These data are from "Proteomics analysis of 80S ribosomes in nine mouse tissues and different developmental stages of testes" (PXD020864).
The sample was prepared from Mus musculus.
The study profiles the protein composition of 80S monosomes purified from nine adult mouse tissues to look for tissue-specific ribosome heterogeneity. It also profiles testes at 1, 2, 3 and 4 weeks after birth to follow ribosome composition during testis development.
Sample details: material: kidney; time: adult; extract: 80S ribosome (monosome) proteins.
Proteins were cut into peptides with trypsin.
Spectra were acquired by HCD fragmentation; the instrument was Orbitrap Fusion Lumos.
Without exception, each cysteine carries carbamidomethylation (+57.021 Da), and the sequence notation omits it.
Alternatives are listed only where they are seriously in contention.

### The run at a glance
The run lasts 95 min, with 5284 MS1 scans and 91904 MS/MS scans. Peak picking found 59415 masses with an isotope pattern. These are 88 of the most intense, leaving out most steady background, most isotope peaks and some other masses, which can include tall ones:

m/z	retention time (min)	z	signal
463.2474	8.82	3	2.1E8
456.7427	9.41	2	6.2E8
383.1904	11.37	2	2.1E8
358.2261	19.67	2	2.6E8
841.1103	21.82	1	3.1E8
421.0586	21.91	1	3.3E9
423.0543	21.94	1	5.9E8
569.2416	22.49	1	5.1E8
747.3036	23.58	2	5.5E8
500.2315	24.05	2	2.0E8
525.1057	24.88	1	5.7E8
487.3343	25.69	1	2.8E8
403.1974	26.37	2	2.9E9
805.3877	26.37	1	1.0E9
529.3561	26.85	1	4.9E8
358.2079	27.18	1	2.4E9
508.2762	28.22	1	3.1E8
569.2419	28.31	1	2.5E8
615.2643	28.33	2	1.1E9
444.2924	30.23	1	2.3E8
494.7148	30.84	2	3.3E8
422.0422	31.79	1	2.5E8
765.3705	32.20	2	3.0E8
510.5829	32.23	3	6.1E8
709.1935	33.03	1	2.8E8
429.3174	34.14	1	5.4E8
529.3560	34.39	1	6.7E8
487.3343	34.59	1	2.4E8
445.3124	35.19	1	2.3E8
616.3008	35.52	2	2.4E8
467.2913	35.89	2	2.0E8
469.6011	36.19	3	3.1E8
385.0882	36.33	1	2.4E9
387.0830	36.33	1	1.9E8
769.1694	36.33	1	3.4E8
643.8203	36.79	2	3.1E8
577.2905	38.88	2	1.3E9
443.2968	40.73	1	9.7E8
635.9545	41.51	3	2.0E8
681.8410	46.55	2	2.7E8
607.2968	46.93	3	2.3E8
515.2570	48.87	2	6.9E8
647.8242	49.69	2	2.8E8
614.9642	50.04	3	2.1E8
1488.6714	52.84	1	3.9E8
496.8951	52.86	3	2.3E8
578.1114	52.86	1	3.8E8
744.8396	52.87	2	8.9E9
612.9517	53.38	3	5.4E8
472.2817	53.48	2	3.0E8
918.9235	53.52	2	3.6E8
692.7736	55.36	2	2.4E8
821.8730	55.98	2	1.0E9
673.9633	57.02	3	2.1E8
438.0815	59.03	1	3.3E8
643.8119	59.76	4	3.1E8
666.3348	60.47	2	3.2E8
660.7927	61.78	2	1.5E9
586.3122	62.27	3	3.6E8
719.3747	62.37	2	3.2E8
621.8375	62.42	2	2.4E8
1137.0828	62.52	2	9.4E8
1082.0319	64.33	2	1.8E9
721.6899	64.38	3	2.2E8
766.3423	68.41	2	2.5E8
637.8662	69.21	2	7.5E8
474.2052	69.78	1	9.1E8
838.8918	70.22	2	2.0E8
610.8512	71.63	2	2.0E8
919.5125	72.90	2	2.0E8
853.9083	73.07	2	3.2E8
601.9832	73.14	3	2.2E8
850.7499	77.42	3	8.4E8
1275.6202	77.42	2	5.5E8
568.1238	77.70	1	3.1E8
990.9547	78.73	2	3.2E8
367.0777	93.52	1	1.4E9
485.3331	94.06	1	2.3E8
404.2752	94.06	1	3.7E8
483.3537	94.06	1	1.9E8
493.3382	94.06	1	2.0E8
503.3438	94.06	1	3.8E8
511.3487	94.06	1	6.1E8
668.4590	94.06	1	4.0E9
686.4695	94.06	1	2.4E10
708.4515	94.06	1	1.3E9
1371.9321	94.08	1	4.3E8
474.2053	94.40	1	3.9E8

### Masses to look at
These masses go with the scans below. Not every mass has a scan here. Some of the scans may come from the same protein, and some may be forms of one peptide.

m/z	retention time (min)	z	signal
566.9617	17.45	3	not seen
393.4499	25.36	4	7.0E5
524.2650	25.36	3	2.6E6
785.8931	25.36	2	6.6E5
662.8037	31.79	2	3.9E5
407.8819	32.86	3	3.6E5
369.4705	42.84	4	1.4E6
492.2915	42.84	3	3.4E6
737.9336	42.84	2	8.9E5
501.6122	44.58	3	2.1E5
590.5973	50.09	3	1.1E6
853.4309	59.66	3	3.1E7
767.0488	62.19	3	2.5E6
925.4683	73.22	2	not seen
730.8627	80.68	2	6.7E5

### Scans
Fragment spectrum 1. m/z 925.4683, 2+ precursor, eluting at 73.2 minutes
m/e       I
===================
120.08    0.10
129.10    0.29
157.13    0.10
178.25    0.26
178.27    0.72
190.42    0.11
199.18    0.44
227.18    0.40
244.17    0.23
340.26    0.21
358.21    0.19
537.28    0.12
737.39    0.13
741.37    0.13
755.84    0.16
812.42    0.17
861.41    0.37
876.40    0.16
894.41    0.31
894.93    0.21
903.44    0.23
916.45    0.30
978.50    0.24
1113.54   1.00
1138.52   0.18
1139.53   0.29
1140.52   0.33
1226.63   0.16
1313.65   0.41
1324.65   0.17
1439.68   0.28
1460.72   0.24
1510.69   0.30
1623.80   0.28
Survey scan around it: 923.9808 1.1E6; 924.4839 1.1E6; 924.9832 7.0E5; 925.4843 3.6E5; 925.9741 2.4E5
Explained peaks:
m/z 120.08: immonium F
m/z 537.28: b4
m/z 737.39: b6
m/z 1113.54: y9
m/z 1226.63: y10
m/z 1313.65: y11
m/z 1460.72: y12
Peptide candidates:
1) FNKFSLPSEAFYMIR, 90%

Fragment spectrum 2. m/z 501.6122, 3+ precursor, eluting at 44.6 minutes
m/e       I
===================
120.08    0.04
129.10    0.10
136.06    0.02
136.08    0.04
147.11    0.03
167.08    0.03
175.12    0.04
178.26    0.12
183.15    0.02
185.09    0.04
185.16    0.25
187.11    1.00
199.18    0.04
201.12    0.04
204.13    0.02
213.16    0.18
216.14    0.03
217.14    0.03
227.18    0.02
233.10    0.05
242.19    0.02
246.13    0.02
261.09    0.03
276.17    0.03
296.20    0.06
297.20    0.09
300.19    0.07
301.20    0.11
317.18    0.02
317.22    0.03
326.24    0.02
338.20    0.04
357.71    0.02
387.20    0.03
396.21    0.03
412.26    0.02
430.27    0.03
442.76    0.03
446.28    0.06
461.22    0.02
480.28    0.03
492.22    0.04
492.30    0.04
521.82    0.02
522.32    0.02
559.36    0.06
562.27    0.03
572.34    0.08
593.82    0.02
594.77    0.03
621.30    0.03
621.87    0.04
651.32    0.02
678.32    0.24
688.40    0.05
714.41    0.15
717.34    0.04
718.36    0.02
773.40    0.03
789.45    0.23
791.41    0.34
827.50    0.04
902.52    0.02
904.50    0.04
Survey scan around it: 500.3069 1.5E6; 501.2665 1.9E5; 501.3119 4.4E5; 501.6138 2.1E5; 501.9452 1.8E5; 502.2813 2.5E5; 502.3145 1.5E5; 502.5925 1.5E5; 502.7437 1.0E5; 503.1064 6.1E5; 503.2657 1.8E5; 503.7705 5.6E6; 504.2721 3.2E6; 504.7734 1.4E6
Explained peaks:
m/z 129.10: y1-H2O
m/z 147.11: y1
m/z 187.11: y2-NH3
m/z 204.13: y2
m/z 233.10: a2
m/z 261.09: b2
m/z 300.19: y3-NH3
m/z 317.18: int. TSK
m/z 317.22: y3
m/z 357.71: y7++
m/z 430.27: int. TSKL
m/z 521.82: y10++
m/z 522.32: y10++ M+1
m/z 572.34: y11++
m/z 621.87: y12++
m/z 714.41: y7
m/z 827.50: y8
Peptide candidates:
1) EMVTSKLPNSVLGK, 99%
Probably mixed in: VLTEIIASR, 2+, precursor 501.30. Ions: y1 175.12, b2 213.16, y4 446.28, y5 559.36, y6 688.40, y7 789.45, y8 902.52

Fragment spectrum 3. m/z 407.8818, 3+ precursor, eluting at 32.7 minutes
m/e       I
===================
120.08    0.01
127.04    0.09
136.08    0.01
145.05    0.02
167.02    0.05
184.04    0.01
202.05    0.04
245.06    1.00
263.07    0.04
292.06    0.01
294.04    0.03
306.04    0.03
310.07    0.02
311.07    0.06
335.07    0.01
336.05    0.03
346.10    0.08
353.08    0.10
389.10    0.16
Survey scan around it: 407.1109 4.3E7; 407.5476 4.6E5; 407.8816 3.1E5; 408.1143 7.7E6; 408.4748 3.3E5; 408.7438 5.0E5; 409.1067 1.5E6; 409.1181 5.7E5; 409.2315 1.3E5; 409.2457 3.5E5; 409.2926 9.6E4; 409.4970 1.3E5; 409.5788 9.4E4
Explained peaks:
m/z 120.08: immonium F
m/z 136.08: immonium Y
Peptide candidates:
1) IQYGSFSYKK at M+1, 35%
2) something else, 65%

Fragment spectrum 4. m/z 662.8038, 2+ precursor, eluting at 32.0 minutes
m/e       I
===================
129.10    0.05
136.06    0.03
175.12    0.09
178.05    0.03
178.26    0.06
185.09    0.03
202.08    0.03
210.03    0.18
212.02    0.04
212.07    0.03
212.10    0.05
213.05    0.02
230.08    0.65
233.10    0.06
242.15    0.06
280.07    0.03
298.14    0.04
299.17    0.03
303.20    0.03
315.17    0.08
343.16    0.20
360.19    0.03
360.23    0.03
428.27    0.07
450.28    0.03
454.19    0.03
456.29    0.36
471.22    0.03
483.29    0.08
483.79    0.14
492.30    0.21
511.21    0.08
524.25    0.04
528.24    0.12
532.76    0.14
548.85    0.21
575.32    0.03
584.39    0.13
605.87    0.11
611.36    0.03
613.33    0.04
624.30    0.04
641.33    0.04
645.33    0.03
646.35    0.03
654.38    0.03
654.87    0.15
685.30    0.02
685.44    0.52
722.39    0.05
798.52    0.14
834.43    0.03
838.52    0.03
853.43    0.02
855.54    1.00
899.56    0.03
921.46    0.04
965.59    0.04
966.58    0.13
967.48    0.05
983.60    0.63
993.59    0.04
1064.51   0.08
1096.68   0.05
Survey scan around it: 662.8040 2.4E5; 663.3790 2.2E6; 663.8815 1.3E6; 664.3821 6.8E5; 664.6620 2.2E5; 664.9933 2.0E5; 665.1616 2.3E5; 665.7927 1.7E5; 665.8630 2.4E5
Explained peaks:
m/z 129.10: y1-H2O
m/z 233.10: a2
m/z 524.25: y9-NH3++
m/z 532.76: y9++
m/z 575.32: y5
m/z 722.39: y6
m/z 853.43: y7
m/z 967.48: y8
Peptide candidates:
1) EMPNMFGKENK, 90%

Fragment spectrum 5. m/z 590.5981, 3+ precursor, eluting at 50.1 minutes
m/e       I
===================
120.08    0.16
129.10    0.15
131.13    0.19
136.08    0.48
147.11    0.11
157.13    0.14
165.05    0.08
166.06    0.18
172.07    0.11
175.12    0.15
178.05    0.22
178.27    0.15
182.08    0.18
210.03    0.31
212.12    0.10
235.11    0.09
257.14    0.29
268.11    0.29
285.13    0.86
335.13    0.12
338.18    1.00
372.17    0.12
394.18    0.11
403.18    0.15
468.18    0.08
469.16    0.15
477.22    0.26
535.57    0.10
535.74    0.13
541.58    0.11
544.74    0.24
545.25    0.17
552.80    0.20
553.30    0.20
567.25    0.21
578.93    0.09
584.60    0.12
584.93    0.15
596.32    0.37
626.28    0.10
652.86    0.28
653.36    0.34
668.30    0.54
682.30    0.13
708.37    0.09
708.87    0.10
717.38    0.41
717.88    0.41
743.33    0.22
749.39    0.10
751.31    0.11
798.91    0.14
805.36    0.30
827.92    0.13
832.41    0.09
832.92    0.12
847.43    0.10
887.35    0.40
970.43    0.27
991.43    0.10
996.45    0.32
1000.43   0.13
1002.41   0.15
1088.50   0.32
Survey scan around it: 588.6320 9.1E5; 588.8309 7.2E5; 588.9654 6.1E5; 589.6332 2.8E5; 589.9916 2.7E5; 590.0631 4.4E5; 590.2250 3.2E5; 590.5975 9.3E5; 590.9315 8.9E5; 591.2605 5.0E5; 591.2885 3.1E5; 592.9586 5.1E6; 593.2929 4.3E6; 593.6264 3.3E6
Explained peaks:
m/z 120.08: immonium F
m/z 136.08: immonium Y
m/z 175.12: y1
m/z 235.11: int. SF
m/z 257.14: a2
m/z 285.13: b2
m/z 338.18: y2
m/z 372.17: b3
m/z 394.18: y7-H2O++
m/z 403.18: y7++
m/z 535.74: y9-H2O++
m/z 541.58: y13+++
m/z 544.74: y9++
m/z 567.25: y5
m/z 584.60: precursor-H2O+++
m/z 584.93: precursor-NH3+++
m/z 626.28: y10++
m/z 668.30: y6
m/z 682.30: b5
m/z 743.33: y12++
m/z 805.36: y7
m/z 991.43: y8
m/z 1088.50: y9
Peptide candidates:
1) FHSFYPWHTGGDYR, 99%

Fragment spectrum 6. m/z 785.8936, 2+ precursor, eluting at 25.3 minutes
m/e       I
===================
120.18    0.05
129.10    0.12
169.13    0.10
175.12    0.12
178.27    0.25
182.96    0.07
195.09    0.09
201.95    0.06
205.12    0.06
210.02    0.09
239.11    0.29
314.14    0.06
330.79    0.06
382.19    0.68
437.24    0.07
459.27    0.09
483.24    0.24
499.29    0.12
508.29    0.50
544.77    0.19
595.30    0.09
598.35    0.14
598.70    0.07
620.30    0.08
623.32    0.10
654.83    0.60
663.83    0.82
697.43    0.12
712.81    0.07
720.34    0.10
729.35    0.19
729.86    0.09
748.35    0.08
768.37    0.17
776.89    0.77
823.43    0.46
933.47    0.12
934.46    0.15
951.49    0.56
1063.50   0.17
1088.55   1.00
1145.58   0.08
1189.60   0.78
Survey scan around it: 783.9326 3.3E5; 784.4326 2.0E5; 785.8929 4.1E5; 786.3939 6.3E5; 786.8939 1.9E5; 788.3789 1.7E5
Explained peaks:
m/z 175.12: y1
m/z 239.11: int. HT
m/z 382.19: b3
m/z 483.24: b4
m/z 508.29: y4
m/z 544.77: y9++
m/z 595.30: y10++
m/z 620.30: b5
m/z 623.32: y5
m/z 654.83: y11-H2O++
m/z 663.83: y11++
m/z 720.34: y12-H2O++
m/z 729.35: y12++
m/z 748.35: b6
m/z 776.89: precursor-H2O++
m/z 823.43: y7
m/z 933.47: y8-H2O
m/z 934.46: y8-NH3
m/z 951.49: y8
m/z 1063.50: b9
m/z 1088.55: y9
m/z 1189.60: y10
Peptide candidates:
1) LMHTHQTVDFVSR, 99%

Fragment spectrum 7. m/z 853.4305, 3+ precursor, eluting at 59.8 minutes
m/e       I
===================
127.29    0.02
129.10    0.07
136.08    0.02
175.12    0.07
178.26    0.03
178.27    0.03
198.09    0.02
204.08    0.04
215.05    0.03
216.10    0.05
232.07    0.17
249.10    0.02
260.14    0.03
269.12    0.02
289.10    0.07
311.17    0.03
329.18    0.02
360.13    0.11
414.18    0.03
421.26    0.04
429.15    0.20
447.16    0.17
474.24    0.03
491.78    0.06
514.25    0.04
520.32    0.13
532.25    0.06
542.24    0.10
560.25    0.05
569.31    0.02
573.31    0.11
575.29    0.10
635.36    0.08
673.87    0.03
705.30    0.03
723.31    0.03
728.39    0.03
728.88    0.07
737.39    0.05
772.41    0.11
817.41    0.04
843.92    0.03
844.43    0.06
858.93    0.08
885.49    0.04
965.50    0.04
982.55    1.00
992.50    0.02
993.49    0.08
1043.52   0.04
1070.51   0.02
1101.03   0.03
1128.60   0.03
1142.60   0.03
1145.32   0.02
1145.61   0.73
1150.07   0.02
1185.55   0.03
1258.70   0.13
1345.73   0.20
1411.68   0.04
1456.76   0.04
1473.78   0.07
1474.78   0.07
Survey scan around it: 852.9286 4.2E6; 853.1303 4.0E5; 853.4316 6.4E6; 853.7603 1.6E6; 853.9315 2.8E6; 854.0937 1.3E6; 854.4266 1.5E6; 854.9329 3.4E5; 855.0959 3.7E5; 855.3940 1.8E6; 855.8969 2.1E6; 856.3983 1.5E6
Explained peaks:
m/z 129.10: y1-H2O
m/z 136.08: immonium Y
m/z 260.14: b2
m/z 474.24: b4
m/z 573.31: b5
m/z 575.29: y5
m/z 858.93: y15++
m/z 992.50: b18++
m/z 993.49: y18++
m/z 1150.07: y21++
Peptide candidates:
1) MKVDVGPDPSLVYRPDVDPEMAK, 60%
2) something else, 40%

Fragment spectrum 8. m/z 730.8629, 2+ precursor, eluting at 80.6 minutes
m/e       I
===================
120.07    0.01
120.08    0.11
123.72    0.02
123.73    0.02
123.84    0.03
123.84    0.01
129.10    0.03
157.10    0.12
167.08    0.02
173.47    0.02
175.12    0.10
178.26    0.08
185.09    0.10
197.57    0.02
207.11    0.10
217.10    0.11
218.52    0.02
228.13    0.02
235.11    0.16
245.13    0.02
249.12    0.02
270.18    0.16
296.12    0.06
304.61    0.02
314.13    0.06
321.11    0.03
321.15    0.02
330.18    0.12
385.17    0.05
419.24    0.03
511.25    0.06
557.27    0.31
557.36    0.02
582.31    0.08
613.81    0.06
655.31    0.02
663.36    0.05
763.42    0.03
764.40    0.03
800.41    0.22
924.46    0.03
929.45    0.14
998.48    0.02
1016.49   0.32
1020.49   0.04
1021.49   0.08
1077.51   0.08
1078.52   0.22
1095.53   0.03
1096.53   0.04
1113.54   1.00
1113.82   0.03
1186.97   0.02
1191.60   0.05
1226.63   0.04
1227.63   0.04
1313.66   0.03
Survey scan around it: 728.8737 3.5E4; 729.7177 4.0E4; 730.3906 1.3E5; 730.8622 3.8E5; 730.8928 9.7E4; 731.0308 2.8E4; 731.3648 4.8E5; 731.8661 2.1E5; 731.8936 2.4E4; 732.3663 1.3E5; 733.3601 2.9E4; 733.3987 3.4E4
Compared with scan 1, this peptide measures about 389.21 Da lighter. The peaks in common include that scan's y9, y10 and y11.
Explained peaks:
m/z 120.08: immonium F
m/z 157.10: int. PS-CO
m/z 167.08: int. PS-H2O
m/z 175.12: y1
m/z 185.09: int. PS
m/z 207.11: a2
m/z 217.10: b2-H2O
m/z 235.11: b2
m/z 296.12: int. PSE-H2O
m/z 314.13: int. PSE
m/z 330.18: b3-H2O
m/z 385.17: int. PSEA
m/z 419.24: y3
m/z 557.27: y9++
m/z 582.31: y4
m/z 613.81: y10++
m/z 800.41: y6
m/z 929.45: y7
m/z 998.48: y8-H2O
m/z 1016.49: y8
m/z 1095.53: y9-H2O
m/z 1096.53: y9-H2O M+1
m/z 1113.54: y9
m/z 1226.63: y10
m/z 1227.63: y10 M+1
m/z 1313.66: y11
Peptide candidates:
1) FSLPSEAFYMIR, 99%

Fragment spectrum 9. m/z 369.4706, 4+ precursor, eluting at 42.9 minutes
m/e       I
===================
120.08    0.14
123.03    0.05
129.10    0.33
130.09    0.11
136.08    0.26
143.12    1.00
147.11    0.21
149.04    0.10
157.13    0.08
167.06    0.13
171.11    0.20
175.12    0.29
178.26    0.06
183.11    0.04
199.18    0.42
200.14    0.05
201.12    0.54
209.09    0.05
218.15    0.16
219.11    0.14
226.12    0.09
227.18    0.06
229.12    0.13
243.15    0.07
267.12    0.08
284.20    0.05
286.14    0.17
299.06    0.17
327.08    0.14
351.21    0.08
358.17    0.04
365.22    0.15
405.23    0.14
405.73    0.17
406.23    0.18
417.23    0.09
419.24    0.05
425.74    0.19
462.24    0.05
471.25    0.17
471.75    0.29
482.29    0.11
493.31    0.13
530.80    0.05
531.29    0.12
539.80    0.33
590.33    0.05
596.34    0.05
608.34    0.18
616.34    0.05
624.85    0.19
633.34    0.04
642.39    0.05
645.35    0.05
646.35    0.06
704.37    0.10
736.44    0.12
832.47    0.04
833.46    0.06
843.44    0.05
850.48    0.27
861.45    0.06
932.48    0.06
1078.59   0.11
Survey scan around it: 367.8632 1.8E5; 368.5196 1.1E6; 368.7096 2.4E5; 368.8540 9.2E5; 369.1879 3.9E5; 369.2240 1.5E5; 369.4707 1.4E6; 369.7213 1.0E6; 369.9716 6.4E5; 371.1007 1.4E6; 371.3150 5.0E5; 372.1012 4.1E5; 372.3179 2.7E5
Explained peaks:
m/z 120.08: immonium F
m/z 129.10: y1-H2O
m/z 130.09: y1-NH3
m/z 143.12: int. IG-CO
m/z 147.11: y1
m/z 171.11: int. IG
m/z 183.11: y3++
m/z 199.18: a2
m/z 200.14: y2-H2O
m/z 201.12: y2-NH3
m/z 218.15: y2
m/z 219.11: int. FA
m/z 227.18: b2
m/z 229.12: int. ID
m/z 243.15: int. NK
m/z 284.20: b3
m/z 286.14: int. GID
m/z 358.17: int. NKD
m/z 365.22: y3
m/z 417.23: y7-NH3++
m/z 425.74: y7++
m/z 482.29: y8++
m/z 493.31: y4
m/z 530.80: y9-H2O++
m/z 531.29: y9-NH3++
m/z 539.80: y9++
m/z 590.33: y5-H2O
m/z 596.34: y10++
m/z 608.34: y5
m/z 616.34: y11-NH3++
m/z 624.85: y11++
m/z 736.44: y6
m/z 832.47: y7-H2O
m/z 850.48: y7
m/z 1078.59: y9
Peptide candidates:
1) IIGIDINKDKFAK, 95%

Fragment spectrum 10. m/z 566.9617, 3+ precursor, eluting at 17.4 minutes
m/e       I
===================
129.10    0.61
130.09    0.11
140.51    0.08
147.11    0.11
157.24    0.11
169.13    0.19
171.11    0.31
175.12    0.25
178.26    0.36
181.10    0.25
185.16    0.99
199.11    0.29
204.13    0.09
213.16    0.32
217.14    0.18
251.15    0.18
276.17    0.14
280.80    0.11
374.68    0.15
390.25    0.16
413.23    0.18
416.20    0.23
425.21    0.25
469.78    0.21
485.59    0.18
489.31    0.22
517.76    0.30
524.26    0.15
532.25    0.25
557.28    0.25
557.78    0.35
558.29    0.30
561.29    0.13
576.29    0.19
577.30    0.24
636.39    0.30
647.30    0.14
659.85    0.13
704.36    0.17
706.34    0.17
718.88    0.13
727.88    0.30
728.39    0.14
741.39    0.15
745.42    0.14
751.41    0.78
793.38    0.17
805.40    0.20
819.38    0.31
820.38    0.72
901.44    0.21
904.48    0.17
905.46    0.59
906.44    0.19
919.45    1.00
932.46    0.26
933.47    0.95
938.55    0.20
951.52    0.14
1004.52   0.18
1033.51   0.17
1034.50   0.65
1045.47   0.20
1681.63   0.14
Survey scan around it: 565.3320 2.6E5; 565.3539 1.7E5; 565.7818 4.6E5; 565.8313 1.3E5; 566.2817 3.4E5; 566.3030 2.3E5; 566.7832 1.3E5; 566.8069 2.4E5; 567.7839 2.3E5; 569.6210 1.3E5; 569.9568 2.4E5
Compared with scan 6, the neutral mass is about 128.09 Da heavier. Shifted by that mass, divided by the ion's charge: scan 6's y4 to 636.39 (y5 here), y5 to 751.41 (y6 here), y7 to 951.52 (y8 here), y11++ to 727.88 (y12++ here), y12++ to 793.38 (y13++ here).
Explained peaks:
m/z 129.10: y1-H2O
m/z 130.09: y1-NH3
m/z 147.11: y1
m/z 217.14: a2
m/z 374.68: b6++
m/z 390.25: y3
m/z 416.20: b7-H2O++
m/z 425.21: b7++
m/z 485.59: y12+++
m/z 489.31: y4
m/z 532.25: b9++
m/z 561.29: precursor-NH3+++
m/z 636.39: y5
m/z 718.88: y12-H2O++
m/z 727.88: y12++
m/z 751.41: y6
m/z 793.38: y13++
m/z 951.52: y8
m/z 1045.47: b9-H2O
Peptide candidates:
1) LMHTHQTVDFVSRK, 99%

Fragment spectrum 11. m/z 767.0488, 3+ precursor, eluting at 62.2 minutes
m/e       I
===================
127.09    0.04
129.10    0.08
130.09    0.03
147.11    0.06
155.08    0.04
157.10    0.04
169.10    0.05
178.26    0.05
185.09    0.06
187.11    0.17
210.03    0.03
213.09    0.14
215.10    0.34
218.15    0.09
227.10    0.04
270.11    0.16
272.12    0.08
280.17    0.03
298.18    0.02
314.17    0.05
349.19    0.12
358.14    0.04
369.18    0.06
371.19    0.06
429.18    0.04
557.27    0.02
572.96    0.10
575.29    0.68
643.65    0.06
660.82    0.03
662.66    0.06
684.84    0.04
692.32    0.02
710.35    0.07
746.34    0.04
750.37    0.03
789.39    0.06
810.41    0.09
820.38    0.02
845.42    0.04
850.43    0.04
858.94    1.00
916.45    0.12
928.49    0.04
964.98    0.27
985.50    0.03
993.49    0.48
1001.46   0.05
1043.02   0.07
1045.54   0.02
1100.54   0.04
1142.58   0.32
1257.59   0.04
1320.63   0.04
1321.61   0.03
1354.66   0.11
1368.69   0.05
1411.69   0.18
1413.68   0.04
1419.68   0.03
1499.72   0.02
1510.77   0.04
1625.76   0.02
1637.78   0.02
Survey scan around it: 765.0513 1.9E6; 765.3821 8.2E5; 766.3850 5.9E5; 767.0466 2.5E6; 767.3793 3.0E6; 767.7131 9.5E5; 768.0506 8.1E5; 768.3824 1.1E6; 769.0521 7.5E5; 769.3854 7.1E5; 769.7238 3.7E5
Explained peaks:
m/z 127.09: int. GP-CO
m/z 129.10: y1-H2O
m/z 130.09: y1-NH3
m/z 147.11: y1
m/z 155.08: int. GP
m/z 157.10: int. VG
m/z 185.09: int. PS
m/z 187.11: a2
m/z 213.09: int. PD
m/z 215.10: b2
m/z 218.15: y2
m/z 227.10: int. PE
m/z 270.11: int. GPD
m/z 272.12: int. DVG
m/z 280.17: int. PSL-H2O
m/z 298.18: int. PSL
m/z 314.17: b3
m/z 349.19: y3
m/z 358.14: int. PEM
m/z 369.18: int. DVGP
m/z 371.19: b4
m/z 429.18: int. PEMA
m/z 557.27: y5-H2O
m/z 575.29: y5
m/z 660.82: y11++
m/z 662.66: y18+++
m/z 710.35: y12++
m/z 789.39: y7
m/z 810.41: y14++
m/z 858.94: y15++
m/z 916.45: y16++
m/z 964.98: y17++
m/z 993.49: y18++
m/z 1001.46: y9
m/z 1043.02: y19++
m/z 1100.54: y20++
m/z 1142.58: b11
m/z 1320.63: y11
m/z 1419.68: y12
m/z 1510.77: b14
Peptide candidates:
1) VDVGPDPSLVYRPDVDPEMAK, 99%

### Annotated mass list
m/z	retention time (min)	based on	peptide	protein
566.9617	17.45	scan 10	LMHTHQTVDFVSRK	Miox
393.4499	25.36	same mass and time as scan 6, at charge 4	LMHTHQTVDFVSR	Miox
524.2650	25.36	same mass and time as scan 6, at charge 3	LMHTHQTVDFVSR	Miox
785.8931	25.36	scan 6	LMHTHQTVDFVSR	Miox
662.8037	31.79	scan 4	EMPNMFGKENK	Ehd4
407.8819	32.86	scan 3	IQYGSFSYKK at M+1 (only a guess)	Miox, if the peptide is right
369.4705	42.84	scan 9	IIGIDINKDKFAK	Adh5
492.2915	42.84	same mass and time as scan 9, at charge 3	IIGIDINKDKFAK	Adh5
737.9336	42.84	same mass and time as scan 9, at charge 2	IIGIDINKDKFAK	Adh5
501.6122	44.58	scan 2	EMVTSKLPNSVLGK	Ehd4
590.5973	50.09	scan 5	FHSFYPWHTGGDYR	Miox
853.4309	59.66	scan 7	MKVDVGPDPSLVYRPDVDPEMAK (uncertain)	Miox, if the peptide is right
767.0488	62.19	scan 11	VDVGPDPSLVYRPDVDPEMAK	Miox
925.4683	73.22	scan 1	FNKFSLPSEAFYMIR	Miox
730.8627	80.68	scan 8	FSLPSEAFYMIR	Miox

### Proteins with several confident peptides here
- Scans 1, 5, 6, 8, 10 and 11: 6 peptides of Inositol oxygenase (Miox, Q9QXN5). These scans cover residues 3-23, 46-59 and 204-232 of its 285 residues. Scans 3 and 7 may belong here too.
- Scans 2 and 4: 2 peptides of EH domain-containing protein 4 (Ehd4, Q9EQP2). These scans cover residues 320-330 and 473-486 of its 541 residues.